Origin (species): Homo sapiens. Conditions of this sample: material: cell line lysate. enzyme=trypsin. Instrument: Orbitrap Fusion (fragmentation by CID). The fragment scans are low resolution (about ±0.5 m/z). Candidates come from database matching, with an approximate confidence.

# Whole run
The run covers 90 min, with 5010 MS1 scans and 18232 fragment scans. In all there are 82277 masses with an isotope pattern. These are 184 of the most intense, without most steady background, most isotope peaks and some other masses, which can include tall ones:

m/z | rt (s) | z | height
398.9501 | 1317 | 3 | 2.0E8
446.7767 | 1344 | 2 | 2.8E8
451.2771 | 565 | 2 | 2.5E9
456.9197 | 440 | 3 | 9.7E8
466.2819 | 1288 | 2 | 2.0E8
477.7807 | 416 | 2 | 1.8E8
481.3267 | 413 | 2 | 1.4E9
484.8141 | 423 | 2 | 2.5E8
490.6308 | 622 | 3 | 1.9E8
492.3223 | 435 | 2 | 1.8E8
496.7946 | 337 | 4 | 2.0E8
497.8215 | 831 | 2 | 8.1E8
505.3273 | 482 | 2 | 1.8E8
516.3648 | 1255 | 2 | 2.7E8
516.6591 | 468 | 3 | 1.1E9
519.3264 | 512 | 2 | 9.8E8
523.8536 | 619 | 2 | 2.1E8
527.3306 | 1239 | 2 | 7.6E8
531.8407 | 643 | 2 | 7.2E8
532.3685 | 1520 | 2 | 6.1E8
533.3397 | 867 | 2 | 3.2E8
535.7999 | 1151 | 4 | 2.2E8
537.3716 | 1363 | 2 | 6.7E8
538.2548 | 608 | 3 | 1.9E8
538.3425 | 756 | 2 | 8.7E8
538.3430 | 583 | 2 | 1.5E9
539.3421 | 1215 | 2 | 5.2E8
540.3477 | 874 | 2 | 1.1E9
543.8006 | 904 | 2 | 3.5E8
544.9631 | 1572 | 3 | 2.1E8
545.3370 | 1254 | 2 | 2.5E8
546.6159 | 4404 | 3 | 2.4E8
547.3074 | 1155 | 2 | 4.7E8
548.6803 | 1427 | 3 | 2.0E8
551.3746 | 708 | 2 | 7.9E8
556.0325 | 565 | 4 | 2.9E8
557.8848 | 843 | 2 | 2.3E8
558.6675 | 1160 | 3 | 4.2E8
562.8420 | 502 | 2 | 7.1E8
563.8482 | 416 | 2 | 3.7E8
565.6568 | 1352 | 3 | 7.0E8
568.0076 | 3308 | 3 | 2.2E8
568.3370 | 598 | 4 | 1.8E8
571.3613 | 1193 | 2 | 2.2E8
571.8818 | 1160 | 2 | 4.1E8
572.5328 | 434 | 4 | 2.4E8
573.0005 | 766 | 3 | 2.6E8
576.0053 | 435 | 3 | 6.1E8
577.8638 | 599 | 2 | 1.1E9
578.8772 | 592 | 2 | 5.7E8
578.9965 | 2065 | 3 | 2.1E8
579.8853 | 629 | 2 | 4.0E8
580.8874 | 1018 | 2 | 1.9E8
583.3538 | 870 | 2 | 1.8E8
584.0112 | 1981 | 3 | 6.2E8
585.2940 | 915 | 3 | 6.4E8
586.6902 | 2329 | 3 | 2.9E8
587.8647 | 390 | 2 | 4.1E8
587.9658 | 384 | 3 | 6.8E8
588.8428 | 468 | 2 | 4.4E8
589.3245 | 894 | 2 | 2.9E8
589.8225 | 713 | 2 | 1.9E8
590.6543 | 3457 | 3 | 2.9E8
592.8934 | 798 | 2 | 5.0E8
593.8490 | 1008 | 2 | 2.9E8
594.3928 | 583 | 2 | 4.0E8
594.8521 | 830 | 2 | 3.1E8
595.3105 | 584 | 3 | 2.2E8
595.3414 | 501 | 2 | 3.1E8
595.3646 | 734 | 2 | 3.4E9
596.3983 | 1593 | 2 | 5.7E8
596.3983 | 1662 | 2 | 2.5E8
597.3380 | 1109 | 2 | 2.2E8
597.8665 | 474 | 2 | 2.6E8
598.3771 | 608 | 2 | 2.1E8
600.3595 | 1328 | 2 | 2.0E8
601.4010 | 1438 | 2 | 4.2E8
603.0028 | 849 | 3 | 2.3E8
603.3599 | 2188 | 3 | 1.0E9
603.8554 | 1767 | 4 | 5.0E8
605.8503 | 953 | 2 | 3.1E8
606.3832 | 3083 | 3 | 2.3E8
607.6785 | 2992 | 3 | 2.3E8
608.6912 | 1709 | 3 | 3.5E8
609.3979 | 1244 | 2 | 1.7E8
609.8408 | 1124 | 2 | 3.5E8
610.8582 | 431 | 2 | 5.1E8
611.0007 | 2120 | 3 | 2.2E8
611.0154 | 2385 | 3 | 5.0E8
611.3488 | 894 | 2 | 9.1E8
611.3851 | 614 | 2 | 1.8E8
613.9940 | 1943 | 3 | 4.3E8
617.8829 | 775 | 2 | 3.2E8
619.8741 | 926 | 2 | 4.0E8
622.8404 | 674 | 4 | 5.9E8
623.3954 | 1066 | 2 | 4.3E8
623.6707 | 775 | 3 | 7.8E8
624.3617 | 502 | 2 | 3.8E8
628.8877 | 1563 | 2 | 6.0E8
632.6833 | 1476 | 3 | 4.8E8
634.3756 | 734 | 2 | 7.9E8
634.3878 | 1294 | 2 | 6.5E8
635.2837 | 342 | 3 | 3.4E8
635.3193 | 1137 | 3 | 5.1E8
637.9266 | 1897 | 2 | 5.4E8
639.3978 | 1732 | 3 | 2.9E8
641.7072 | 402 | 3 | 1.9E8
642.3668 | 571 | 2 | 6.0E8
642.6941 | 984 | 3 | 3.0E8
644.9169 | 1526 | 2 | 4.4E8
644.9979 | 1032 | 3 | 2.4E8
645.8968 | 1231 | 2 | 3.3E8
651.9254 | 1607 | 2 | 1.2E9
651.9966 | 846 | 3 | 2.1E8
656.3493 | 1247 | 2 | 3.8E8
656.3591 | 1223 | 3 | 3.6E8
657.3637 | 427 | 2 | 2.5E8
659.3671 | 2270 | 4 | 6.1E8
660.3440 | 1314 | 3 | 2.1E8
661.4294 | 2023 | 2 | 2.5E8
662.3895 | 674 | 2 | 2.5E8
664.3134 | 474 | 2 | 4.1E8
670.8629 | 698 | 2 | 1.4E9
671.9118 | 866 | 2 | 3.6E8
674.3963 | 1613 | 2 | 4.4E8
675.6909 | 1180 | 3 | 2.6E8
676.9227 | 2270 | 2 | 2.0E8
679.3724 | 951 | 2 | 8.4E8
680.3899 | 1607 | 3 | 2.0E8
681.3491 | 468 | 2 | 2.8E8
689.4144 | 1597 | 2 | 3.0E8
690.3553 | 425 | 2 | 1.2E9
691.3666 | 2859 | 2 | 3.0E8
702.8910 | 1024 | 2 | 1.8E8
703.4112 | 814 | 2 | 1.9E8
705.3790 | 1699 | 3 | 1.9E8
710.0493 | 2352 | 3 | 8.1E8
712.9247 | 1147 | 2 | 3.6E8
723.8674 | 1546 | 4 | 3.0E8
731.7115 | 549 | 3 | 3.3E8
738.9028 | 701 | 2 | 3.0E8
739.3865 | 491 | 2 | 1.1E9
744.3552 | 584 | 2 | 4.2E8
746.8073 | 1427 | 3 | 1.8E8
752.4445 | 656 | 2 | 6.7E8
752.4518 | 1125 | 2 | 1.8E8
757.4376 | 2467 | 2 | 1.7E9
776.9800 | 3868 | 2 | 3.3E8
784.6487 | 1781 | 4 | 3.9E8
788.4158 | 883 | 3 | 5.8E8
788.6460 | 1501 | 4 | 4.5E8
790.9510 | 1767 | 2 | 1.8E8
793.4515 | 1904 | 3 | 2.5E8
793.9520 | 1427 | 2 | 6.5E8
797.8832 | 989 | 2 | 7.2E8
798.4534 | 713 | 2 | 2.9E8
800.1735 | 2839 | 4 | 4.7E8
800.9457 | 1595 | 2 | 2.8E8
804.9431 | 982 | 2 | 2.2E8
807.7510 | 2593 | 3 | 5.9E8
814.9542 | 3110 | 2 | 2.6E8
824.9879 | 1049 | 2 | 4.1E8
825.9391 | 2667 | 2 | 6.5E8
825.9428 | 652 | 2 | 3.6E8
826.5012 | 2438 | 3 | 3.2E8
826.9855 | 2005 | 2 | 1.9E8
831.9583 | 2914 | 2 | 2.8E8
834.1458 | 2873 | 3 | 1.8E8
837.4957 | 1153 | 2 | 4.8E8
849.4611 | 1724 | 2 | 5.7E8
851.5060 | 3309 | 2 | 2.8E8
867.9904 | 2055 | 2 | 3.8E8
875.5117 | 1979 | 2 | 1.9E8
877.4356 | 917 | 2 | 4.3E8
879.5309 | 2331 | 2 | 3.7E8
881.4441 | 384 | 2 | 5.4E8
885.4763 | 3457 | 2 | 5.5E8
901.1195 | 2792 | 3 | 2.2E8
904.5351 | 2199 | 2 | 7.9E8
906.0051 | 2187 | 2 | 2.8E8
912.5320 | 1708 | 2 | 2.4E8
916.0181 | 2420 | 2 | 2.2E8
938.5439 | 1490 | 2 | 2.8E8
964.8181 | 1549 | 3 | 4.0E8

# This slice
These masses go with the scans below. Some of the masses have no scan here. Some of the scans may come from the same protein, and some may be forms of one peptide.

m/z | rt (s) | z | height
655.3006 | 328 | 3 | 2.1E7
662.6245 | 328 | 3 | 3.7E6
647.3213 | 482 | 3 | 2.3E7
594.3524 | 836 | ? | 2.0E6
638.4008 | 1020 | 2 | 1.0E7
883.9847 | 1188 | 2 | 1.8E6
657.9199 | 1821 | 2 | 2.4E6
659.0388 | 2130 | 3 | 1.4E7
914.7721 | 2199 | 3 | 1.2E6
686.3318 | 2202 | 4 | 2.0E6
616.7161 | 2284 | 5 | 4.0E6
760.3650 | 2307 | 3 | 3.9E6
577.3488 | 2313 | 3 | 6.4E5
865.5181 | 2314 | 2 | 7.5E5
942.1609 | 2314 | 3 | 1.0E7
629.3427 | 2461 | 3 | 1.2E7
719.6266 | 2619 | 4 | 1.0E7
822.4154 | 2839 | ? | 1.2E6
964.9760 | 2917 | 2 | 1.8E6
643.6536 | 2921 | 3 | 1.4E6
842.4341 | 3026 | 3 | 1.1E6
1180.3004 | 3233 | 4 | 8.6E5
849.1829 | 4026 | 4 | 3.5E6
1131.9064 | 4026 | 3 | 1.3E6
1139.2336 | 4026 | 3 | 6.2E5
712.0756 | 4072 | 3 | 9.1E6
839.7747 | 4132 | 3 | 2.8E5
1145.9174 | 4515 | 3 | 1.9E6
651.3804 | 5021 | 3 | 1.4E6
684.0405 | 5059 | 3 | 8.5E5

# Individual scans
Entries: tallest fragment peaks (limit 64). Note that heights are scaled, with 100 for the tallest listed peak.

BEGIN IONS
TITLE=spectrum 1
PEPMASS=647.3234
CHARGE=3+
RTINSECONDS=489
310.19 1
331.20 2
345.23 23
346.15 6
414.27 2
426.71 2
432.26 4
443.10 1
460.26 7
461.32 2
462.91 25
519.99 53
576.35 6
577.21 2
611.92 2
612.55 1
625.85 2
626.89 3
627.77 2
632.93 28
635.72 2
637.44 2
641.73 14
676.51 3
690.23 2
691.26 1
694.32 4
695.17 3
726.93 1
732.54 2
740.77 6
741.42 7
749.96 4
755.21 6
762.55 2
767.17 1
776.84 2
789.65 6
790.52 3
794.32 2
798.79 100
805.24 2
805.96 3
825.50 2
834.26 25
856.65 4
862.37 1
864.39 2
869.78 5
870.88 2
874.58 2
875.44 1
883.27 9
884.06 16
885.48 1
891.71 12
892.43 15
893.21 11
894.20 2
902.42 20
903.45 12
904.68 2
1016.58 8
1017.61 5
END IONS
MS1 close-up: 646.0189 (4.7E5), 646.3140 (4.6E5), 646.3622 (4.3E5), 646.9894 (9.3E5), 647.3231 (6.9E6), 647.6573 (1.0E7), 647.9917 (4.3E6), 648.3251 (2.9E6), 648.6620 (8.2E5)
Peptide: [TMT6plex]-TTPNSGDVQVTEDAVR with a sodium ion in place of a proton (+21.982 Da) (unlocalised)
Probability correct: 40%
Other contenders: another sequence or form (60%)
Source protein: General transcription factor IIF subunit 1 (GTF2F1, P35269), if the peptide is right
Fragment annotation: y3 = 345.23 | y4 = 460.26 | y9 = 1016.58 | y14²⁺ = 755.21 | b1 = 331.20 | b2 = 432.26 | b7²⁺ = 462.91 | b9²⁺ = 576.35 | b10²⁺ = 625.85 | b11²⁺ = 676.51 | b13²⁺ = 798.79 | b14²⁺ = 834.26 | b15²⁺ = 883.27 | b2-H2O = 414.27 | prec-H2O³⁺ = 641.73 | y4 M+1 = 461.32 | y9 M+1 = 1017.61

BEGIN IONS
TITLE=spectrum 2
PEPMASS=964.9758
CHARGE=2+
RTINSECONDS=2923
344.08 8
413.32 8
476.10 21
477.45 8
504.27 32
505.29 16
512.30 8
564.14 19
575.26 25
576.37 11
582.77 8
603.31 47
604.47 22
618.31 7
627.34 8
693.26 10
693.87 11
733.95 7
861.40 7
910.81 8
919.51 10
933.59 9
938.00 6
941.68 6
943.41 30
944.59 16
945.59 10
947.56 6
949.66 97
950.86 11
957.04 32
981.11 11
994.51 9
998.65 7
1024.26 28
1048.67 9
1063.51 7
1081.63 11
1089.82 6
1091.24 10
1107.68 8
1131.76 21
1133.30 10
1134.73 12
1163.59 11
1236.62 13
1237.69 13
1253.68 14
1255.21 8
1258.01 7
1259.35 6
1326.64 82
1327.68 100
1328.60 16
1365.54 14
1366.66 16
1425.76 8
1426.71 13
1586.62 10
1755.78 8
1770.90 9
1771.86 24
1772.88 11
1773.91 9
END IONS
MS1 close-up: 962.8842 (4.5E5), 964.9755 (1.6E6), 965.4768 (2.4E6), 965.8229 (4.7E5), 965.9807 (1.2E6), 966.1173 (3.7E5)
Peptide: [TMT6plex]-NC[Carbamidomethyl]VPMEFEEYLLR
Probability correct: 99%
Source protein: Exportin-6 (XPO6, Q96QU8)
Fragment annotation: y5 = 693.26 | y10 = 1326.64 | y11 = 1425.76 | b1 = 344.08 | b2 = 504.27 | b3 = 603.31 | b8 = 1236.62 | b9 = 1365.54 | b6-NH3 = 943.41 | a3 = 575.26 | a2 or y7-H2O²⁺ = 476.10 | b3 M+1 = 604.47 | b6-NH3 M+1 = 944.59

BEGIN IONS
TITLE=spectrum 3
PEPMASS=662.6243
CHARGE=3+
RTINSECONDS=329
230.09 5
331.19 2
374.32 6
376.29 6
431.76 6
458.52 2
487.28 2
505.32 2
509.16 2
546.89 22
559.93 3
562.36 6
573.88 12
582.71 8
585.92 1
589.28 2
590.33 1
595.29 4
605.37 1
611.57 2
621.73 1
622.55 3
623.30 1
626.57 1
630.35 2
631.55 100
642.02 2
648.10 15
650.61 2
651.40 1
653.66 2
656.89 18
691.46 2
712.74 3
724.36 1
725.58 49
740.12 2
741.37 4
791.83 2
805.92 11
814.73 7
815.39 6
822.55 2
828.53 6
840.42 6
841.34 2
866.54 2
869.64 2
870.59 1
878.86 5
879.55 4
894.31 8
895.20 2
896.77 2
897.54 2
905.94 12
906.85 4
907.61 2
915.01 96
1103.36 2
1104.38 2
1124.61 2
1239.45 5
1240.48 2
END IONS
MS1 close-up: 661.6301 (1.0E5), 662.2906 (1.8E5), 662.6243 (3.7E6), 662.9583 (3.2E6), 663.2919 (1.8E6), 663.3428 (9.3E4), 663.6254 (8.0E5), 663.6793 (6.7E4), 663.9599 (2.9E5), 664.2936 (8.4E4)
Peptide: unknown

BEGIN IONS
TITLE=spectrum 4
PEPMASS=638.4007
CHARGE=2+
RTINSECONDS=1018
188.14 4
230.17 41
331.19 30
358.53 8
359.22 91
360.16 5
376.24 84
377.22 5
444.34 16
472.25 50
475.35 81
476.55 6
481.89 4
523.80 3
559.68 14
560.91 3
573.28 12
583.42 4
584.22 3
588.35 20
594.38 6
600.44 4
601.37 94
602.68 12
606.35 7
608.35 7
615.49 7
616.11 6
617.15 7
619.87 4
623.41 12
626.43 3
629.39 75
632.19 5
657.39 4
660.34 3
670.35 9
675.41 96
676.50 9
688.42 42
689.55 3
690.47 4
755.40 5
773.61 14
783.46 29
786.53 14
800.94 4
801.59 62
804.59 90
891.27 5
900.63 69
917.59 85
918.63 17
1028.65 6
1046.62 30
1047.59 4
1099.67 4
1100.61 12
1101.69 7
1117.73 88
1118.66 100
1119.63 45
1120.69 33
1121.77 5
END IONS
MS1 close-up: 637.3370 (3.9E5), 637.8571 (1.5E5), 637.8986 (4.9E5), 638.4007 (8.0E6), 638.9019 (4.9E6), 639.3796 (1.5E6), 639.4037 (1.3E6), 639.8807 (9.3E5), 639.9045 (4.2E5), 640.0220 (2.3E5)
Peptide: [TMT6plex]-EIESIVK[TMT6plex]
Probability correct: 99%
Source protein: Iron-sulfur cluster co-chaperone protein HscB (HSCB, Q8IWL3) (or a close relative)
Fragment annotation: y1 = 376.24 | y2 = 475.35 | y3 = 588.35 | y4 = 675.41 | y5 = 804.59 | y6 = 917.59 | b1 = 359.22 | b2 = 472.25 | b3 = 601.37 | b4 = 688.42 | b5 = 801.59 | b6 = 900.63 | y4-H2O = 657.39 | y5-H2O = 786.53 | b3-H2O = 583.42 | b4-H2O = 670.35 | b5-H2O = 783.46 | a1 = 331.19 | a2 = 444.34 | a3 = 573.28 | a4 = 660.34 | prec-H2O²⁺ = 629.39 | b1 M+1 = 360.16 | y1 M+1 = 377.22 | y4 M+1 = 676.50 | b4 M+1 = 689.55 | y6 M+1 = 918.63

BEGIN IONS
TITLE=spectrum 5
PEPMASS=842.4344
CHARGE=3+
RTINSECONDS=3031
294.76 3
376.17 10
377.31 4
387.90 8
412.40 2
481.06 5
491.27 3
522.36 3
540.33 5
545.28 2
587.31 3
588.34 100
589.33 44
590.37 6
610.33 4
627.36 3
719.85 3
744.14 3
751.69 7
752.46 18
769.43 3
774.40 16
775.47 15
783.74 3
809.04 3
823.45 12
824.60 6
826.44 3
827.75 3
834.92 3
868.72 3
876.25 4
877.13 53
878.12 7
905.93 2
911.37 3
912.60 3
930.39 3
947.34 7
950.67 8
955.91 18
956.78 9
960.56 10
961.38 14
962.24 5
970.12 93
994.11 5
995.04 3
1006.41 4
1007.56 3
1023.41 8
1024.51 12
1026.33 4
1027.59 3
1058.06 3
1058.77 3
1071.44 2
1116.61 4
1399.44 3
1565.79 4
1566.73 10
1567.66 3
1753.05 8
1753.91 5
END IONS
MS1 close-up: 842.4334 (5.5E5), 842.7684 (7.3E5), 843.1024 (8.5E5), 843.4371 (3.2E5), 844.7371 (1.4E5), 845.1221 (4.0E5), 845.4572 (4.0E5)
Peptide: NTPVQSPVSLGEDLQWWPDK[TMT6plex]
Probability correct: 99%
Source protein: E3 ubiquitin-protein ligase UBR5 (UBR5, O95071)
Fragment annotation: y1 = 376.17 | y2 = 491.27 | y3 = 588.34 | y3²⁺ = 294.76 | y4 = 774.40 | y4²⁺ = 387.90 | y5 = 960.56 | b5 = 540.33 | b6 = 627.36 | b8 = 823.45 | b10 = 1023.41 | b15 = 1565.79 | y6-NH3 = 1071.44 | b5-H2O = 522.36 | b6-NH3 = 610.33 | y3 M+1 = 589.33 | b8 M+1 = 824.60

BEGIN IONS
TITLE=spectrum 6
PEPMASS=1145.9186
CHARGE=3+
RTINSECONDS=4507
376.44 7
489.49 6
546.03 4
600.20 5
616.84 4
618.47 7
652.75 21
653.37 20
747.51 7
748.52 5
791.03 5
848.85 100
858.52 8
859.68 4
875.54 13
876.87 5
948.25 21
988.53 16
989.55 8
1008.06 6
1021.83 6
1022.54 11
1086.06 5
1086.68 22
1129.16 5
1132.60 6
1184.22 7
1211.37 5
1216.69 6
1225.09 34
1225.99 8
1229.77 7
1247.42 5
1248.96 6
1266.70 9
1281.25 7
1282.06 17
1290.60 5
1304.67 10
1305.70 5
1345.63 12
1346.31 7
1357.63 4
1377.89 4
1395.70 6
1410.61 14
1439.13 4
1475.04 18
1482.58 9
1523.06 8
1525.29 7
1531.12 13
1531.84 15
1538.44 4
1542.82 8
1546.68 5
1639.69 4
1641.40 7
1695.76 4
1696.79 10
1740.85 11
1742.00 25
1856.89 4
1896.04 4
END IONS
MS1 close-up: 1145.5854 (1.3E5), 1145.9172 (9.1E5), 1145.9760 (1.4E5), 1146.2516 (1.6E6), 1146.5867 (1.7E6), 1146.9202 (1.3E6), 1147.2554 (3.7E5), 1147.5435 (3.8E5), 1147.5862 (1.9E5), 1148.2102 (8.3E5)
Peptide: [TMT6plex]-DESYRPIVDYIDAQFENYLQEELK[TMT6plex]
Probability correct: 99%
Source protein: Septin-8 (SEPTIN8, Q92599)
Fragment annotation: y1 = 376.44 | y3 = 618.47 | y4 = 747.51 | y5 = 875.54 | y6 = 988.53 | y12 = 1740.85 | b7²⁺ = 546.03 | b9 = 1304.67 | b9²⁺ = 652.75 | b11²⁺ = 791.03 | b12 = 1695.76 | b12²⁺ = 848.85 | b14²⁺ = 948.25 | b15²⁺ = 1021.83 | b16²⁺ = 1086.06 | b19²⁺ = 1281.25 | b20²⁺ = 1345.63 | b23²⁺ = 1531.12 | y5-NH3 = 858.52 | y5-NH3 M+1 = 859.68 | y6 M+1 = 989.55 | b9 M+1 = 1305.70

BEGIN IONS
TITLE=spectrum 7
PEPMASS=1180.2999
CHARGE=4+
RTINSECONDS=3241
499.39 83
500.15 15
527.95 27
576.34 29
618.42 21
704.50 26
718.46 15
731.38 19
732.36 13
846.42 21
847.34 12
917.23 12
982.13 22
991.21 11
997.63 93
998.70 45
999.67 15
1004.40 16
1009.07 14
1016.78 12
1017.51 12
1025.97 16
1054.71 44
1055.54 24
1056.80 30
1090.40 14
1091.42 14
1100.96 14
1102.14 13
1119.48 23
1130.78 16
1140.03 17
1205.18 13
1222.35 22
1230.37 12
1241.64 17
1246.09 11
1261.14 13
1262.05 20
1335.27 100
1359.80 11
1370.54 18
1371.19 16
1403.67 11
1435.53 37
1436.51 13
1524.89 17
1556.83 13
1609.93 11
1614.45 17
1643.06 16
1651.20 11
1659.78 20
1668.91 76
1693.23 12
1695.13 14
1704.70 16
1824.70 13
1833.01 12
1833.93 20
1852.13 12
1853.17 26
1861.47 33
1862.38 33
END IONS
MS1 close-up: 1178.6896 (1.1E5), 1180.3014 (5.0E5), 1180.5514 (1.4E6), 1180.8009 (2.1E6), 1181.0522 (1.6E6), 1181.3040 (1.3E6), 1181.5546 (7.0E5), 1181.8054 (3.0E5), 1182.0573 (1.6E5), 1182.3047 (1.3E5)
Peptide: [TMT6plex]-DSSVLDGTDSQTGNDEEAFDFFEEQDQVAEEGPPVQSLK[TMT6plex]
Probability correct: 90%
Source protein: HCLS1-binding protein 3 (HS1BP3, Q53T59)
Fragment annotation: y3 = 576.34 | y4 = 704.50 | y7 = 997.63 | y7²⁺ = 499.39 | y8 = 1054.71 | y8²⁺ = 527.95 | y17²⁺ = 1056.80 | y20²⁺ = 1261.14 | y22²⁺ = 1370.54 | y25²⁺ = 1556.83 | y28²⁺ = 1693.23 | b4 = 618.42 | b5 = 731.38 | b6 = 846.42 | b8 = 1004.40 | b9 = 1119.48 | b12 = 1435.53 | b12²⁺ = 718.46 | b21²⁺ = 1230.37 | b31²⁺ = 1833.01 | b32²⁺ = 1861.47 | b15-NH3 = 1704.70 | b23-H2O²⁺ = 1359.80 | b6 M+1 = 847.34 | y7 M+1 = 998.70 | y8 M+1 = 1055.54 | b12 M+1 = 1436.51

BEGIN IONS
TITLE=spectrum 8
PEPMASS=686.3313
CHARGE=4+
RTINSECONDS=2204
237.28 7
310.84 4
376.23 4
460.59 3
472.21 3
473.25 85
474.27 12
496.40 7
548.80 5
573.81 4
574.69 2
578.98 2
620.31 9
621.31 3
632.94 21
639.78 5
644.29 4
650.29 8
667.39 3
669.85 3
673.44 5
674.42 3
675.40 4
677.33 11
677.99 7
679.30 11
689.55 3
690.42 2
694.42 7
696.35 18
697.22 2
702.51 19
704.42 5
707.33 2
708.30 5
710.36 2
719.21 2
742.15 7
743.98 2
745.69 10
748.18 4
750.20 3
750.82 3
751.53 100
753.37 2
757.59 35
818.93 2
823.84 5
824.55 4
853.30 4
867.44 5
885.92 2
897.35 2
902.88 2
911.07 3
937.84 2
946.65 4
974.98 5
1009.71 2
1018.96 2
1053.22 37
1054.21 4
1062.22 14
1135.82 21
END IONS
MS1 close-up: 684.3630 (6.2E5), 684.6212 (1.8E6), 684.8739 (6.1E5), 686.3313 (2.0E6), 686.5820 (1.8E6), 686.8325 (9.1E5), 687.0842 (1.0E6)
Peptide: [TMT6plex]-AAANFFSASC[Carbamidomethyl]VPC[Carbamidomethyl]ADQSSFPK[TMT6plex] with a sodium ion in place of a proton (+21.982 Da); the site is not settled
Probability correct: 90%
Source protein: Serotransferrin (TF, Q29443, Bos taurus), a common contaminant
Fragment annotation: y1 = 376.23 | y2 = 473.25 | y3 = 620.31 | y4 = 707.33 | y10²⁺ = 694.42 | y11²⁺ = 743.98 | y12²⁺ = 823.84 | y13²⁺ = 867.44 | y14²⁺ = 902.88 | y15²⁺ = 946.65 | b5 = 704.42 | b15²⁺ = 911.07 | b16²⁺ = 974.98 | b18²⁺ = 1062.22 | b19²⁺ = 1135.82 | b18-H2O²⁺ = 1053.22 | y2 M+1 = 474.27 | y3 M+1 = 621.31

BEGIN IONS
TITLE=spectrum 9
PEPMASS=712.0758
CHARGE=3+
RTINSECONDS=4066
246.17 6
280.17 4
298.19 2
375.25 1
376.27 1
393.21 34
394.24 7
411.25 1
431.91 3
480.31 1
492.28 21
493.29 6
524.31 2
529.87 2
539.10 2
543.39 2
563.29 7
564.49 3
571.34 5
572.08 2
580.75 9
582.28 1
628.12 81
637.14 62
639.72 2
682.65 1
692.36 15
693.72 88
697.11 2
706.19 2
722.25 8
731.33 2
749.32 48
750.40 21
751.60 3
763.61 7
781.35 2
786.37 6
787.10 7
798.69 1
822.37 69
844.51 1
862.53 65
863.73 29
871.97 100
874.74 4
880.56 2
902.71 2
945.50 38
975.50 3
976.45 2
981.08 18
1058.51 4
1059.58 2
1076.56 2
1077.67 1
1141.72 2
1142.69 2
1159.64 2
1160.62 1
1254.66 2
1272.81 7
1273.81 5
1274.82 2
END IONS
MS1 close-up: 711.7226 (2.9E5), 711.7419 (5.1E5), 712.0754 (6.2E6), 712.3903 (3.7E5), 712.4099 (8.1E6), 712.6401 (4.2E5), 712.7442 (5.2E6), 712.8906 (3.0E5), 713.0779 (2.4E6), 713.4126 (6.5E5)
Peptide: [TMT6plex]-ALEYGVPVTLIGEAVFAR
Probability correct: 99%
Source protein: 6-phosphogluconate dehydrogenase, decarboxylating (PGD, P52209)
Fragment annotation: y2 = 246.17 | y3 = 393.21 | y4 = 492.28 | y5 = 563.29 | y6 = 692.36 | y7 = 749.32 | y9 = 975.50 | y10 = 1076.56 | y10²⁺ = 539.10 | b3 = 543.39 | b9 = 1159.64 | b9²⁺ = 580.75 | b11²⁺ = 693.72 | b13²⁺ = 786.37 | b14²⁺ = 822.37 | b15²⁺ = 871.97 | b16²⁺ = 945.50 | y7-H2O = 731.33 | b9-H2O = 1141.72 | b9-H2O²⁺ = 571.34 | b10-H2O²⁺ or y12-H2O²⁺ = 628.12 | y12²⁺ or b10²⁺ = 637.14 | y8 or b6 = 862.53 | y3 M+1 = 394.24 | y4 M+1 = 493.29 | y5 M+1 = 564.49 | y7 M+1 = 750.40 | y9 M+1 = 976.45 | y10 M+1 = 1077.67 | b9-H2O M+1 = 1142.69 | b9 M+1 = 1160.62

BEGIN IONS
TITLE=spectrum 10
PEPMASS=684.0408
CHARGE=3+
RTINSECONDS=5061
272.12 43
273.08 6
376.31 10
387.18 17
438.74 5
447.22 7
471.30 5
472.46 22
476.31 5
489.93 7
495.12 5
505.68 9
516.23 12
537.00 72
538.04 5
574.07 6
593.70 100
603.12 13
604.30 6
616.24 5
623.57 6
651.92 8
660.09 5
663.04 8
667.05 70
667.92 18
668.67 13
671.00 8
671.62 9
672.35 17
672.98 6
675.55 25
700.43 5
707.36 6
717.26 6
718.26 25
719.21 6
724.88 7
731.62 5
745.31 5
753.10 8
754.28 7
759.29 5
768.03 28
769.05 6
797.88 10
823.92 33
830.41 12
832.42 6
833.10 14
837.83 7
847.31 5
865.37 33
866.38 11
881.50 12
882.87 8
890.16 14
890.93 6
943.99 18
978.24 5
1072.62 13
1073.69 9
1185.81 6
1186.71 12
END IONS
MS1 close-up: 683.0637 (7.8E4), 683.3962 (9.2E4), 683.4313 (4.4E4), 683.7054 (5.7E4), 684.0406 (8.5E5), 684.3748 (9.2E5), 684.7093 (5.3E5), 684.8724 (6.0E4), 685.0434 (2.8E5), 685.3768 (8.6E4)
Peptide: [TMT6plex]-FVLQLLELFDSEDPR
Probability correct: 99%
Source protein: Serine/threonine-protein phosphatase 2A 56 kDa regulatory subunit epsilon isoform (PPP2R5E, Q16537) (or a close relative)
Fragment annotation: y2 = 272.12 | y3 = 387.18 | y4 = 516.23 | y5 = 603.12 | y6 = 718.26 | y7 = 865.37 | y8²⁺ = 489.93 | b2 = 476.31 | b5 = 830.41 | b6²⁺ = 472.46 | b7 = 1072.62 | b7²⁺ = 537.00 | b8 = 1185.81 | b8²⁺ = 593.70 | b9²⁺ = 667.05 | b11²⁺ = 768.03 | b12²⁺ = 832.42 | b13²⁺ = 890.16 | y7-H2O = 847.31 | b4-NH3 = 700.43 | b12-H2O²⁺ = 823.92 | y5 M+1 = 604.30 | y6 M+1 = 719.21 | y7 M+1 = 866.38 | b7 M+1 = 1073.69

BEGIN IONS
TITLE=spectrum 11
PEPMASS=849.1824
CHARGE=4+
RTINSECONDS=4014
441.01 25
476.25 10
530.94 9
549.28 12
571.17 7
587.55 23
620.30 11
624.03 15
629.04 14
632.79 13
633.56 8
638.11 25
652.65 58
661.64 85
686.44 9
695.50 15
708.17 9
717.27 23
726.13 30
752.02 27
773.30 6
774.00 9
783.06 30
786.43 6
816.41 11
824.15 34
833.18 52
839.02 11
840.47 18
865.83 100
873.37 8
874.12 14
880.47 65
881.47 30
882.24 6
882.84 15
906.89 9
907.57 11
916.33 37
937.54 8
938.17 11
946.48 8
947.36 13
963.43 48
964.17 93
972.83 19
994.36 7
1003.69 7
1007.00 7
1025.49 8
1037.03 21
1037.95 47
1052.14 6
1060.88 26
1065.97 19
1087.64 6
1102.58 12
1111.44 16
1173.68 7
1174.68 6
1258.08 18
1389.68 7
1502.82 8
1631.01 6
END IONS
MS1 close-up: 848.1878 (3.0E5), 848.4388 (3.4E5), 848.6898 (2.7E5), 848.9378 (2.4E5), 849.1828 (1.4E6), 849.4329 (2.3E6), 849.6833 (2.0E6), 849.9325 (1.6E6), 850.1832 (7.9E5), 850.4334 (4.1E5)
Peptide: [TMT6plex]-VFPNEEDLTDLQVTIEGPEGTPYAGGLFR
Probability correct: 99%
Source protein: Ubiquitin-conjugating enzyme E2 S (UBE2S, Q16763)
Fragment annotation: y5 = 549.28 | y6 = 620.30 | y8 = 880.47 | y8²⁺ = 441.01 | y12²⁺ = 632.79 | y13²⁺ = 661.64 | y14²⁺ = 726.13 | y16²⁺ = 833.18 | y17²⁺ = 882.84 | y18²⁺ = 946.48 | y20²⁺ = 1060.88 | y21²⁺ = 1111.44 | b2 = 476.25 | b5 = 816.41 | b7²⁺ = 530.94 | b8 = 1173.68 | b8²⁺ = 587.55 | b10 = 1389.68 | b10²⁺ = 695.50 | b11 = 1502.82 | b11²⁺ = 752.02 | b12 = 1631.01 | b14²⁺ = 916.33 | b15²⁺ = 972.83 | b16²⁺ = 1037.03 | b17²⁺ = 1065.97 | b21²⁺ = 1258.08 | y15-H2O²⁺ = 773.30 | y16-H2O²⁺ = 824.15 | y18-H2O²⁺ = 937.54 | b14-H2O²⁺ = 906.89 | b15-H2O²⁺ or y9-H2O = 963.43 | y8 M+1 = 881.47 | b8 M+1 = 1174.68

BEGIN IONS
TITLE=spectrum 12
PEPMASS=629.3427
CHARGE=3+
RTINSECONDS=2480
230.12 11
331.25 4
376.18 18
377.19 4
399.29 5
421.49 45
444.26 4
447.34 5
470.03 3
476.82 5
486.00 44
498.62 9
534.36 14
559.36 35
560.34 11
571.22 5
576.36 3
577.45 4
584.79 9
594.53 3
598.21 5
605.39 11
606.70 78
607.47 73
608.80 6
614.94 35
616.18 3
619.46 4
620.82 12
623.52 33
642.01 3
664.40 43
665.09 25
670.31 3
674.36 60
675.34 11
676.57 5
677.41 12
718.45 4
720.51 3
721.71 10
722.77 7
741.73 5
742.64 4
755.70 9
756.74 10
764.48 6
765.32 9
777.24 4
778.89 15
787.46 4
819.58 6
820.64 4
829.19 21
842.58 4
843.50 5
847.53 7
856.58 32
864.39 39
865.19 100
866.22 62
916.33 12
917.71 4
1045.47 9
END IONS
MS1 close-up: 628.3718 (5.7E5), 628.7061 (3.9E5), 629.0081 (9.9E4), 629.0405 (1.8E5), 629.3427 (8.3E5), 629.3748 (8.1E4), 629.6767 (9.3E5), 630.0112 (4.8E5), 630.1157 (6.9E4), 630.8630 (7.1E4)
Peptide: [TMT6plex]-TIDDLEETLASAK[TMT6plex] plus a sodium ion in place of a proton (+21.982 Da), site not determined
Probability correct: 90%
Source protein: Isoform 2 of Tropomyosin beta chain (TPM2, P07951-2) (or a close relative)
Fragment annotation: y1 = 376.18 | y2 = 447.34 | y3 = 534.36 | y4 = 605.39 | y5 = 718.45 | y6 = 819.58 | y7²⁺ = 486.00 | y9²⁺ = 606.70 | y10²⁺ = 664.40 | y11²⁺ = 721.71 | y12²⁺ = 778.89 | b1 = 331.25 | b2 = 444.26 | b3 = 559.36 | b4 = 674.36 | b5 = 787.46 | b8²⁺ = 584.79 | b11²⁺ = 720.51 | b12²⁺ = 755.70 | prec-H2O³⁺ = 623.52 | y1 M+1 = 377.19 | b3 M+1 = 560.34 | b4 M+1 = 675.34 | y6 M+1 = 820.64

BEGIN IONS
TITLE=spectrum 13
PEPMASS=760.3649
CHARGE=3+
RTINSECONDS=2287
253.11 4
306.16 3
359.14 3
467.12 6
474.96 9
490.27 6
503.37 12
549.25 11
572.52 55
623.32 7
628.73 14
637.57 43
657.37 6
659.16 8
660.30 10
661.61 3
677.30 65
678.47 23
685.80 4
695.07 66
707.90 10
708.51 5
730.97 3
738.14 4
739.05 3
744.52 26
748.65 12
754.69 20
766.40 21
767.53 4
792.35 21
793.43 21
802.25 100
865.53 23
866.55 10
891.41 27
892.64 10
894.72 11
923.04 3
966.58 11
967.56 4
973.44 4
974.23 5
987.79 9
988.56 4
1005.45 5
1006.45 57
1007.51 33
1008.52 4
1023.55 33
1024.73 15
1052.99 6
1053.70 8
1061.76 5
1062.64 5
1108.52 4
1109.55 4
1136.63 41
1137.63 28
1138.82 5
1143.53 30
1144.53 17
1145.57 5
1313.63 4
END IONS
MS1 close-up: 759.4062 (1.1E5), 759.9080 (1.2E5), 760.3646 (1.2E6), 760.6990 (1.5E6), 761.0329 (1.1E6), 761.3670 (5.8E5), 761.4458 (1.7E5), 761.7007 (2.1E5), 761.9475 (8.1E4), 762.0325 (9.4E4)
Peptide: [TMT6plex]-EMFEVTGLHDVDQGWMR
Probability correct: 99%
Source protein: Chitinase domain-containing protein 1 (CHID1, Q9BWS9)
Fragment annotation: y2 = 306.16 | y4 = 549.25 | y5 = 677.30 | y6 = 792.35 | y7 = 891.41 | y8 = 1006.45 | y9 = 1143.53 | y9²⁺ = 572.52 | y11 = 1313.63 | y11²⁺ = 657.37 | y12²⁺ = 707.90 | b1 = 359.14 | b2 = 490.27 | b4 = 766.40 | b5 = 865.53 | b6 = 966.58 | b7 = 1023.55 | b8 = 1136.63 | b9²⁺ = 637.57 | b10²⁺ = 695.07 | b11²⁺ = 744.52 | b12²⁺ = 802.25 | b14²⁺ = 894.72 | b15²⁺ = 987.79 | b16²⁺ = 1052.99 | y5-NH3 = 660.30 | b7-H2O = 1005.45 | y10²⁺ or b9-H2O²⁺ = 628.73 | prec-H2O³⁺ = 754.69 | y5 M+1 = 678.47 | b4 M+1 = 767.53 | b5 M+1 = 866.55 | b6 M+1 = 967.56 | y8 M+1 = 1007.51 | b7 M+1 = 1024.73 | b8 M+1 = 1137.63 | y9 M+1 = 1144.53

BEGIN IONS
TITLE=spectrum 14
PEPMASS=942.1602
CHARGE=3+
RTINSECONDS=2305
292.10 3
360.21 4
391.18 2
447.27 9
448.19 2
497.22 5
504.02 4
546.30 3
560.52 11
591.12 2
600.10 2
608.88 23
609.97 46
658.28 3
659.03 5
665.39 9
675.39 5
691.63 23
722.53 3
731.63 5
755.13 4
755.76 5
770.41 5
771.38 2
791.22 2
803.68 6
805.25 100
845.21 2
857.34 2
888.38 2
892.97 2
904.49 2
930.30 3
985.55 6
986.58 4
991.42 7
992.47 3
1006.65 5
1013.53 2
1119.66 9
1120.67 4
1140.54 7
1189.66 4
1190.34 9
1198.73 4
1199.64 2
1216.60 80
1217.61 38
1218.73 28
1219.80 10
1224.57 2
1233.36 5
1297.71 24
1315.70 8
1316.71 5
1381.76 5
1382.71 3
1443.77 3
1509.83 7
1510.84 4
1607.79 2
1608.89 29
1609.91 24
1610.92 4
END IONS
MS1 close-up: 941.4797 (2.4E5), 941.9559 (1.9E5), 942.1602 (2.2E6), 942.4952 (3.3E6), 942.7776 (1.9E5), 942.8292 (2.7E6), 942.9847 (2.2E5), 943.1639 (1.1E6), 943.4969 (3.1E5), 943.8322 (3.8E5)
Peptide: [TMT6plex]-PGLPAPDELVYQVPQSTQEVSGAGR
Probability correct: 99%
Source protein: Discoidin, CUB and LCCL domain-containing protein 2 (DCBLD2, Q96PD2)
Fragment annotation: y4 = 360.21 | y5 = 447.27 | y6 = 546.30 | y7 = 675.39 | y9 = 904.49 | y10 = 991.42 | y12 = 1216.60 | y12²⁺ = 608.88 | y13 = 1315.70 | y14 = 1443.77 | y14²⁺ = 722.53 | b3 = 497.22 | b5 = 665.39 | b8 = 1006.65 | b10²⁺ = 609.97 | b11 = 1381.76 | b11²⁺ = 691.63 | b12 = 1509.83 | b13 = 1608.89 | b13²⁺ = 805.25 | b20²⁺ = 1189.66 | b21²⁺ = 1233.36 | y11²⁺ or b9²⁺ = 560.52 | b9 or y11 = 1119.66 | y5 M+1 = 448.19 | y10 M+1 = 992.47 | y12 M+1 = 1217.61 | b11 M+1 = 1382.71 | b12 M+1 = 1510.84 | b13 M+1 = 1609.91

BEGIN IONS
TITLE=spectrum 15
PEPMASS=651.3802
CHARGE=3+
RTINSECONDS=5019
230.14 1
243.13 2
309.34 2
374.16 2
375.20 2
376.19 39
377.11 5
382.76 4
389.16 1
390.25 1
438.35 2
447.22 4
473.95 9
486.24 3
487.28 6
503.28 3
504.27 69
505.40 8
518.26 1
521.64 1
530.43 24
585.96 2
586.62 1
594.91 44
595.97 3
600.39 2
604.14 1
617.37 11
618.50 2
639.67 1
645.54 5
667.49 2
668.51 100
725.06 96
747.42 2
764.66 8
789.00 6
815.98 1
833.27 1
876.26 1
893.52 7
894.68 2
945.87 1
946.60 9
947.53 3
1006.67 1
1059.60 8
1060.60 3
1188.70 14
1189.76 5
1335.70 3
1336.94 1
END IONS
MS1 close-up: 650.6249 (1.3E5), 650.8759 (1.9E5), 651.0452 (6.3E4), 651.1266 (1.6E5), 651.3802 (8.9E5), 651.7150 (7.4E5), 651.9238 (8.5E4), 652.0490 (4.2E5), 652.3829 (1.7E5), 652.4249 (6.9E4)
Peptide: [TMT6plex]-NLFDNLIEFLQK[TMT6plex]
Probability correct: 99%
Source protein: Origin recognition complex subunit 3 (ORC3, Q9UBD5)
Fragment annotation: y1 = 376.19 | y2 = 504.27 | y3 = 617.37 | y3²⁺ = 309.34 | y4 = 764.66 | y4²⁺ = 382.76 | y5 = 893.52 | y5²⁺ = 447.22 | b6 = 946.60 | b6²⁺ = 473.95 | b7 = 1059.60 | b7²⁺ = 530.43 | b8 = 1188.70 | b8²⁺ = 594.91 | b9 = 1335.70 | b9²⁺ = 668.51 | b10²⁺ = 725.06 | b11²⁺ = 789.00 | y2-H2O = 486.24 | y2-NH3 = 487.28 | y3-NH3 = 600.39 | prec-H2O³⁺ = 645.54 | y1 M+1 = 377.11 | y2 M+1 = 505.40 | y3 M+1 = 618.50 | y5 M+1 = 894.68 | b6 M+1 = 947.53 | b7 M+1 = 1060.60 | b8 M+1 = 1189.76

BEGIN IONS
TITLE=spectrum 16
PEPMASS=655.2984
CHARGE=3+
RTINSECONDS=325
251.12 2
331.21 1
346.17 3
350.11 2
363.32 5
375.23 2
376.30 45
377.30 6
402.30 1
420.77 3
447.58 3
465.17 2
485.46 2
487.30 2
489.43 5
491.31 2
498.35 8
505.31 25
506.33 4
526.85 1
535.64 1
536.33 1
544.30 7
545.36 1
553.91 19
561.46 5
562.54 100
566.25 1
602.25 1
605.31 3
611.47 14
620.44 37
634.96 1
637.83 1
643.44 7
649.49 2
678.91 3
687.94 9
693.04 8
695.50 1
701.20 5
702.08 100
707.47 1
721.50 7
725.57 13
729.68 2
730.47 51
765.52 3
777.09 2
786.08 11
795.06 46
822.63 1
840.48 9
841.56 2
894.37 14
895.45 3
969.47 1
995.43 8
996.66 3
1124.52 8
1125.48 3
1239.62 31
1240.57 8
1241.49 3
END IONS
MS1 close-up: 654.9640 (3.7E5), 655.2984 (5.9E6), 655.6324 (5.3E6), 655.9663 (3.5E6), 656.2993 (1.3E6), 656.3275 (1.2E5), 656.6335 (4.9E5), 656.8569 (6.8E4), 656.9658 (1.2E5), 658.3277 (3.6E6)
Peptide: [TMT6plex]-TC[Carbamidomethyl]NC[Carbamidomethyl]ETEDYGEK[TMT6plex]
Probability correct: 99%
Source protein: Heterogeneous nuclear ribonucleoprotein U (HNRNPU, Q00839)
Fragment annotation: y1 = 376.30 | y2 = 505.31 | y4 = 725.57 | y4²⁺ = 363.32 | y5 = 840.48 | y5²⁺ = 420.77 | y6 = 969.47 | b3 = 605.31 | b5 = 894.37 | b6 = 995.43 | b6²⁺ = 498.35 | b7 = 1124.52 | b8 = 1239.62 | b8²⁺ = 620.44 | b9²⁺ = 702.08 | b10²⁺ = 730.47 | b11²⁺ = 795.06 | y3-H2O = 544.30 | b6-H2O²⁺ = 489.43 | b7-H2O²⁺ = 553.91 | b8-H2O²⁺ = 611.47 | b9-H2O²⁺ = 693.04 | b10-H2O²⁺ = 721.50 | b11-H2O²⁺ = 786.08 | y3 or b7²⁺ = 562.54 | y1 M+1 = 377.30 | y2 M+1 = 506.33 | y3-H2O M+1 = 545.36 | y5 M+1 = 841.56 | b5 M+1 = 895.45 | b7 M+1 = 1125.48 | b8 M+1 = 1240.57

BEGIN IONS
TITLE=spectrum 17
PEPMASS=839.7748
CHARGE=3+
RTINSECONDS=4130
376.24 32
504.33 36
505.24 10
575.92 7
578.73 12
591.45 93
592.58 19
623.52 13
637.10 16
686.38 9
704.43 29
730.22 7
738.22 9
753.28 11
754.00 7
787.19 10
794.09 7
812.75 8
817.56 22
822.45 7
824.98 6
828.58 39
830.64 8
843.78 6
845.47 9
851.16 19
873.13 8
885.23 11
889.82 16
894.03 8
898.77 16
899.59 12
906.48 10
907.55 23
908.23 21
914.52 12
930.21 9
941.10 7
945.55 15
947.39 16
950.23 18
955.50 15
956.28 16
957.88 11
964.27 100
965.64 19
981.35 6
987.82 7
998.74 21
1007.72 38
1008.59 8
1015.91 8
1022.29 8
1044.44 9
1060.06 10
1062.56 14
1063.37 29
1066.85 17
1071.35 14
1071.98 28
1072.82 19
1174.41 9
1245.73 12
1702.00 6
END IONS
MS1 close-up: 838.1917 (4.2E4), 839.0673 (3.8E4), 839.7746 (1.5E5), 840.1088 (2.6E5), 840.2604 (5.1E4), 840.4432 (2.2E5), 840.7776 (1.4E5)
Peptide: NQHFDGFVVEVWNQLLSQK[TMT6plex]
Probability correct: 99%
Source protein: Chitinase domain-containing protein 1 (CHID1, Q9BWS9)
Fragment annotation: y1 = 376.24 | y2 = 504.33 | y3 = 591.45 | y4 = 704.43 | y5 = 817.56 | y6 = 945.55 | y8 = 1245.73 | y8²⁺ = 623.52 | b9 = 1044.44 | b11²⁺ = 637.10 | b12²⁺ = 730.22 | b14²⁺ = 851.16 | b15²⁺ = 907.55 | b16²⁺ = 964.27 | b17²⁺ = 1007.72 | b18²⁺ = 1071.98 | y4-H2O = 686.38 | b18-H2O²⁺ = 1062.56 | b10-NH3²⁺ or b10-H2O²⁺ = 578.73 | y11²⁺ or b13²⁺ = 787.19 | y2 M+1 = 505.24 | y3 M+1 = 592.58

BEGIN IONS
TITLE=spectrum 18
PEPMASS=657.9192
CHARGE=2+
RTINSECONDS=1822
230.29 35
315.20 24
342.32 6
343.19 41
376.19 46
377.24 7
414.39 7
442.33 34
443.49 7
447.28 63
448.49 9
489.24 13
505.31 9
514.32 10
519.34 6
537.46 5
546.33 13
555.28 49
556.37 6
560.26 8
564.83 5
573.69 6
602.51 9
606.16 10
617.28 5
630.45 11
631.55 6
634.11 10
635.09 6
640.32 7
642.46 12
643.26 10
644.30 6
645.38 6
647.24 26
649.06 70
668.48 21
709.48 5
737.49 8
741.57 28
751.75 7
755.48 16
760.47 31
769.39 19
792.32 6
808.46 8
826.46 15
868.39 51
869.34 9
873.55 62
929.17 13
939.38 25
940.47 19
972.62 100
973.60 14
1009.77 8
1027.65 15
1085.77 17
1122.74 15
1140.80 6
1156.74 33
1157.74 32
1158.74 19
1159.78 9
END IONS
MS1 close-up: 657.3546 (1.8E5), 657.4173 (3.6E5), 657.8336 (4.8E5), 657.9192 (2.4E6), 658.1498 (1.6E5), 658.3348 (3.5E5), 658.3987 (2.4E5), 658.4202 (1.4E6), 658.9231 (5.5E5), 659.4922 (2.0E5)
Peptide: [TMT6plex]-IVLLSANSIR
Probability correct: 99%
Source protein: E3 ubiquitin-protein ligase UBR5 (UBR5, O95071)
Fragment annotation: y4 = 489.24 | y5 = 560.26 | y6 = 647.24 | y7 = 760.47 | y8 = 873.55 | y9 = 972.62 | b1 = 343.19 | b2 = 442.33 | b3 = 555.28 | b4 = 668.48 | b5 = 755.48 | b6 = 826.46 | b8 = 1027.65 | b9 = 1140.80 | b3-H2O = 537.46 | b5-H2O = 737.49 | b6-H2O = 808.46 | b8-H2O = 1009.77 | b9-H2O = 1122.74 | a2 = 414.39 | a1 or y6-H2O²⁺ = 315.20 | prec-H2O²⁺ = 649.06 | b2 M+1 = 443.49 | b3 M+1 = 556.37 | y9 M+1 = 973.60

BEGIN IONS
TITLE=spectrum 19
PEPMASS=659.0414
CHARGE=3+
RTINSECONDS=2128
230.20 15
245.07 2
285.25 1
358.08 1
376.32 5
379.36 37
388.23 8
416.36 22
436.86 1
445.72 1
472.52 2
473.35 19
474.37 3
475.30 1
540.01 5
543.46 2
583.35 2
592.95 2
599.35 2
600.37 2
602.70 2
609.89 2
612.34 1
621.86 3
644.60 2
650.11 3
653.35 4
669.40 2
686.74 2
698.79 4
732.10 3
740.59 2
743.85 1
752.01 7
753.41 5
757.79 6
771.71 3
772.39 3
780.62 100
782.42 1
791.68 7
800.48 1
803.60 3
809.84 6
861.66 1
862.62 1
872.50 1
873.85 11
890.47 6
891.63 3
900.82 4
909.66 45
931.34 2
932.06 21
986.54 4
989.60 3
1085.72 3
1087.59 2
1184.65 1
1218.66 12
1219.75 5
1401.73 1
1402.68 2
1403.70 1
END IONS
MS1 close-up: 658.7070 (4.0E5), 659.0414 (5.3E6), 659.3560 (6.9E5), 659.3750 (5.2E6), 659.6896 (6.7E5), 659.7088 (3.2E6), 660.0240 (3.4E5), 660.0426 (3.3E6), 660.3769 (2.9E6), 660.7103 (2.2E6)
Peptide: [TMT6plex]-WPFMVVNDAGRPK[TMT6plex]
Probability correct: 99%
Source protein: Heat shock cognate 71 kDa protein (HSPA8, P11142)
Fragment annotation: y1 = 376.32 | y2 = 473.35 | y5²⁺ = 379.36 | y7 = 986.54 | y8 = 1085.72 | y9²⁺ = 592.95 | y11²⁺ = 732.10 | y12²⁺ = 780.62 | b1 = 416.36 | b5 = 890.47 | b6 = 989.60 | b8 = 1218.66 | b11²⁺ = 752.01 | a1 = 388.23 | prec-H2O³⁺ = 653.35 | y2 M+1 = 474.37 | b5 M+1 = 891.63 | b8 M+1 = 1219.75

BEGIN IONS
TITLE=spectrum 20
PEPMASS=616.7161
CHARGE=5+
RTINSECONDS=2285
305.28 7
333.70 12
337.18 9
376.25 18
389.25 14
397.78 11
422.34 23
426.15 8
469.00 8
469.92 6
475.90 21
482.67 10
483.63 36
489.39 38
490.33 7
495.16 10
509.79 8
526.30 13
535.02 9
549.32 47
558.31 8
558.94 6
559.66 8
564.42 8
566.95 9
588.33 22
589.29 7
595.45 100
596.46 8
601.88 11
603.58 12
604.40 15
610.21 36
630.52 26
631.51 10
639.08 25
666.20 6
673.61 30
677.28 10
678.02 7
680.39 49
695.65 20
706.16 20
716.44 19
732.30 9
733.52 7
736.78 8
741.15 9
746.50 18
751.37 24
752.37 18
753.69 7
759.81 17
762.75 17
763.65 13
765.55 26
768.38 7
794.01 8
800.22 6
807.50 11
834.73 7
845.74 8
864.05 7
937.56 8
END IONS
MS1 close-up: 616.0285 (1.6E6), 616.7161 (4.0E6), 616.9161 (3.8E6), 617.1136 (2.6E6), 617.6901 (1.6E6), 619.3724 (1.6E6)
Peptide: [TMT6plex]-GAHNGQGLGNAFLSHISAC[Carbamidomethyl]DGIFHLTR
Probability correct: 99%
Source protein: Obg-like ATPase 1 (OLA1, Q9NTK5)
Fragment annotation: y3 = 389.25 | y4 = 526.30 | y10²⁺ = 595.45 | y14²⁺ = 807.50 | y15²⁺ = 864.05 | b3 = 495.16 | b4²⁺ = 305.28 | b5 = 666.20 | b5²⁺ = 333.70 | b6²⁺ = 397.78 | b7²⁺ = 426.15

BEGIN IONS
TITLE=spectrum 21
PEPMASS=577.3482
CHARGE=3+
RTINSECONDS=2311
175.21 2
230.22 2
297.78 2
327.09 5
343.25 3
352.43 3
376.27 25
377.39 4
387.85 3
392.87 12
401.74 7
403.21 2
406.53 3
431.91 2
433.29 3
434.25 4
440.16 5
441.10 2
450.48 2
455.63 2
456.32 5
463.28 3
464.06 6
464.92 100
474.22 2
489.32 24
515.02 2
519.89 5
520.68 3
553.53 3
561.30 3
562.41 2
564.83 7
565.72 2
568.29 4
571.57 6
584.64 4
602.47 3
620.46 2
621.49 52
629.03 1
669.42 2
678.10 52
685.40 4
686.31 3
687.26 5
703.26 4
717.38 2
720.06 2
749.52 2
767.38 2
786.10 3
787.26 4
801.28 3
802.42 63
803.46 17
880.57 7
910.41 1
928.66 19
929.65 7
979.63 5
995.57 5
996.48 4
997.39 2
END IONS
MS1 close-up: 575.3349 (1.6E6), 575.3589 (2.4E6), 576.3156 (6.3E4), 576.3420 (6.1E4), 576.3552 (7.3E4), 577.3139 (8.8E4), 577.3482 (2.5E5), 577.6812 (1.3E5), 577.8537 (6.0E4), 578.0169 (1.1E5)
Peptide: [TMT6plex]-VLC[Carbamidomethyl]TVPNDLLK[TMT6plex]
Probability correct: 99%
Source protein: Hepatocyte growth factor receptor (MET, P08581)
Fragment annotation: y1 = 376.27 | y2 = 489.32 | y6 = 928.66 | y6²⁺ = 464.92 | b4 = 703.26 | b5 = 802.42 | b5²⁺ = 401.74 | b9²⁺ = 621.49 | b10²⁺ = 678.10 | b4-H2O = 685.40 | b5-H2O²⁺ = 392.87 | y1 M+1 = 377.39 | b5 M+1 = 803.46 | y6 M+1 = 929.65

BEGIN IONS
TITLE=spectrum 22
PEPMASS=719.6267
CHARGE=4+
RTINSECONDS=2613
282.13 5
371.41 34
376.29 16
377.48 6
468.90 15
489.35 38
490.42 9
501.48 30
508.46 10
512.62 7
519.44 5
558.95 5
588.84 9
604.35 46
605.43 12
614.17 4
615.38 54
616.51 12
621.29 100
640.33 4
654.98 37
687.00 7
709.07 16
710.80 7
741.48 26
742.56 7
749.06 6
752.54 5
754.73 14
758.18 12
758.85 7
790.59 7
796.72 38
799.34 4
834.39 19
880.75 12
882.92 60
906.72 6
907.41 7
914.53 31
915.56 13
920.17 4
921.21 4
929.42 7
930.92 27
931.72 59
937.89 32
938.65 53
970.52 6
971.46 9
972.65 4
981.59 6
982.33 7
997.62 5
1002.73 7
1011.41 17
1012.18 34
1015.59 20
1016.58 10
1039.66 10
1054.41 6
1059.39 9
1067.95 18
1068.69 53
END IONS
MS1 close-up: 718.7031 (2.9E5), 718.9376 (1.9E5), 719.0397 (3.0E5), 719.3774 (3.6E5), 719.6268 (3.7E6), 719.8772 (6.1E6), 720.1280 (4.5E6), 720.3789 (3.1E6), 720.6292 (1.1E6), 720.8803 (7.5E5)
Peptide: [TMT6plex]-ASLNPSDTPPSVVNEDFLHDLK[TMT6plex] with a sodium ion in place of a proton (+21.982 Da); the site is not settled
Probability correct: 90%
Source protein: Alkyldihydroxyacetonephosphate synthase, peroxisomal (AGPS, O00116)
Fragment annotation: y1 = 376.29 | y2 = 489.35 | y3 = 604.35 | y4 = 741.48 | y4²⁺ = 371.41 | y7²⁺ = 558.95 | y11²⁺ = 790.59 | y12²⁺ = 834.39 | y13²⁺ = 882.92 | y13³⁺ = 588.84 | y14²⁺ = 930.92 | y14³⁺ = 621.29 | y15²⁺ = 981.59 | y15³⁺ = 654.98 | y18³⁺ = 754.73 | b4 = 615.38 | b6 = 799.34 | b7 = 914.53 | b8 = 1015.59 | b8²⁺ = 508.46 | b15²⁺ = 880.75 | b16²⁺ = 937.89 | b17²⁺ = 1011.41 | b18²⁺ = 1067.95 | b8-H2O = 997.62 | b3 or y6²⁺ = 501.48 | y2 M+1 = 490.42 | y3 M+1 = 605.43 | b4 M+1 = 616.51 | y4 M+1 = 742.56 | b7 M+1 = 915.56 | b8 M+1 = 1016.58

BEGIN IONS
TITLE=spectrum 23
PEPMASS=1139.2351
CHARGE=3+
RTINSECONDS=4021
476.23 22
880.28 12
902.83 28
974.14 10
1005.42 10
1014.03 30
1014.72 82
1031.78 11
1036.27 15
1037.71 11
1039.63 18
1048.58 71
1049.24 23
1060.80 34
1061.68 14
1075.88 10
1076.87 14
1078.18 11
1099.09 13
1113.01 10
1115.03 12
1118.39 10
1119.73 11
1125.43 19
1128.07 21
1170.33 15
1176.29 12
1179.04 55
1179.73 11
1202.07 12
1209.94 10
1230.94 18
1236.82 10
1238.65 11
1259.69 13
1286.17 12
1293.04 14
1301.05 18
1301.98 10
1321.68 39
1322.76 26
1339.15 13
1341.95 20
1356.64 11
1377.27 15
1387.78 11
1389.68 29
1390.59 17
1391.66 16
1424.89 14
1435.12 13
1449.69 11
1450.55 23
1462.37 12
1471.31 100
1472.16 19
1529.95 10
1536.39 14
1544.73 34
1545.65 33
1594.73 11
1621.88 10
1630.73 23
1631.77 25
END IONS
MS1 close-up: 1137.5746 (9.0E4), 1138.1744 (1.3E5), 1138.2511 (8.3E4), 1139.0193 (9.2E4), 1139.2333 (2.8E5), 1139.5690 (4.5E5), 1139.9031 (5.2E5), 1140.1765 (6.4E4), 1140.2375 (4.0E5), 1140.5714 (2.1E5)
Peptide: [TMT6plex]-VFPNEEDLTDLQVTIEGPEGTPYAGGLFR with a sodium ion in place of a proton (+21.982 Da); the site is not settled
Probability correct: 40%
Other contenders: another sequence or form (60%)
Source protein: Ubiquitin-conjugating enzyme E2 S (UBE2S, Q16763), if the peptide is right
Fragment annotation: y8 = 880.28 | y13 = 1321.68 | y19²⁺ = 1014.03 | y22²⁺ = 1179.04 | y24²⁺ = 1301.05 | y28²⁺ = 1544.73 | b2 = 476.23 | b7 = 1060.80 | b10 = 1389.68 | b12 = 1630.73 | b17²⁺ = 1076.87 | b18²⁺ = 1125.43 | b21-H2O²⁺ = 1259.69 | b7 M+1 = 1061.68 | y13 M+1 = 1322.76 | b10 M+1 = 1390.59 | b12 M+1 = 1631.77

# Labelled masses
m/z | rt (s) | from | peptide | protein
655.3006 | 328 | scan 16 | [TMT6plex]-TC[Carbamidomethyl]NC[Carbamidomethyl]ETEDYGEK[TMT6plex] | HNRNPU
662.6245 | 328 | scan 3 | unknown | -
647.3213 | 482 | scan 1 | [TMT6plex]-TTPNSGDVQVTEDAVR + a sodium ion in place of a proton (+21.982 Da) (site open) (only a guess) | GTF2F1, if the peptide is right
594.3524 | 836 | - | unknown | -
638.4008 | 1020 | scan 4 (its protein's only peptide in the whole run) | [TMT6plex]-EIESIVK[TMT6plex] | HSCB (or a close relative) (rests on one peptide)
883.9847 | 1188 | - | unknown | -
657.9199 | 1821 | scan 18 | [TMT6plex]-IVLLSANSIR | UBR5
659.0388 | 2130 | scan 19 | [TMT6plex]-WPFMVVNDAGRPK[TMT6plex] | HSPA8
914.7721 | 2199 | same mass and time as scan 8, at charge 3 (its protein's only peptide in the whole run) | [TMT6plex]-AAANFFSASC[Carbamidomethyl]VPC[Carbamidomethyl]ADQSSFPK[TMT6plex], carrying a sodium ion in place of a proton (+21.982 Da) at an undetermined site | TF of Bos taurus, a contaminant (rests on one peptide)
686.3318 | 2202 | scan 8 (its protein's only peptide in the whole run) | [TMT6plex]-AAANFFSASC[Carbamidomethyl]VPC[Carbamidomethyl]ADQSSFPK[TMT6plex] + a sodium ion in place of a proton (+21.982 Da) (site open) | TF of Bos taurus, a contaminant (rests on one peptide)
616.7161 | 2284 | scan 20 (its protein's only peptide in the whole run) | [TMT6plex]-GAHNGQGLGNAFLSHISAC[Carbamidomethyl]DGIFHLTR | OLA1 (rests on one peptide)
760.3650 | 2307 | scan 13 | [TMT6plex]-EMFEVTGLHDVDQGWMR | CHID1
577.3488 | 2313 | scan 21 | [TMT6plex]-VLC[Carbamidomethyl]TVPNDLLK[TMT6plex] | MET
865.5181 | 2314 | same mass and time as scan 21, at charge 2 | [TMT6plex]-VLC[Carbamidomethyl]TVPNDLLK[TMT6plex] | MET
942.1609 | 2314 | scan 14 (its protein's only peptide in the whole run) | [TMT6plex]-PGLPAPDELVYQVPQSTQEVSGAGR | DCBLD2 (rests on one peptide)
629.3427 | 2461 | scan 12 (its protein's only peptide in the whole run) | [TMT6plex]-TIDDLEETLASAK[TMT6plex] and a sodium ion in place of a proton (+21.982 Da), position not fixed by the fragments | TPM2 (or a close relative) (rests on one peptide)
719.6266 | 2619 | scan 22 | [TMT6plex]-ASLNPSDTPPSVVNEDFLHDLK[TMT6plex] with a sodium ion in place of a proton (+21.982 Da); the site is not settled | AGPS
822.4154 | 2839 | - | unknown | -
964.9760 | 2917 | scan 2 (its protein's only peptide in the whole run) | [TMT6plex]-NC[Carbamidomethyl]VPMEFEEYLLR | XPO6 (rests on one peptide)
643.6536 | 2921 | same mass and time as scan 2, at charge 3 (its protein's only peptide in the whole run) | [TMT6plex]-NC[Carbamidomethyl]VPMEFEEYLLR | XPO6 (rests on one peptide)
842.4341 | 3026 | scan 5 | NTPVQSPVSLGEDLQWWPDK[TMT6plex] | UBR5
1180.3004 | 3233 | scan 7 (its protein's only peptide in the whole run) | [TMT6plex]-DSSVLDGTDSQTGNDEEAFDFFEEQDQVAEEGPPVQSLK[TMT6plex] | HS1BP3 (rests on one peptide)
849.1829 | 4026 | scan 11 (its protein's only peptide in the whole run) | [TMT6plex]-VFPNEEDLTDLQVTIEGPEGTPYAGGLFR | UBE2S (rests on one peptide)
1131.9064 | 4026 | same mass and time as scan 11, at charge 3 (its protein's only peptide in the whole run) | [TMT6plex]-VFPNEEDLTDLQVTIEGPEGTPYAGGLFR | UBE2S (rests on one peptide)
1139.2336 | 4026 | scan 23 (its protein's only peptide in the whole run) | [TMT6plex]-VFPNEEDLTDLQVTIEGPEGTPYAGGLFR and a sodium ion in place of a proton (+21.982 Da), position not fixed by the fragments (only a guess) | UBE2S, if the peptide is right (rests on one peptide)
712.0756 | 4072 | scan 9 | [TMT6plex]-ALEYGVPVTLIGEAVFAR | PGD
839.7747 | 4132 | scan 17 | NQHFDGFVVEVWNQLLSQK[TMT6plex] | CHID1
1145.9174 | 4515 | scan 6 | [TMT6plex]-DESYRPIVDYIDAQFENYLQEELK[TMT6plex] | SEPTIN8
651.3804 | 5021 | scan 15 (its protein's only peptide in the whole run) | [TMT6plex]-NLFDNLIEFLQK[TMT6plex] | ORC3 (rests on one peptide)
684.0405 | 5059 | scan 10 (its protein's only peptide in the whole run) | [TMT6plex]-FVLQLLELFDSEDPR | PPP2R5E (or a close relative) (rests on one peptide)

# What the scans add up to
- Scans 5 and 18: 2 peptides of E3 ubiquitin-protein ligase UBR5 (UBR5, O95071). These scans cover residues 347-366 and 424-433 of its 2799 residues.
- Scans 13 and 17: 2 peptides of Chitinase domain-containing protein 1 (CHID1, Q9BWS9). These scans cover residues 119-135 and 183-201 of its 393 residues.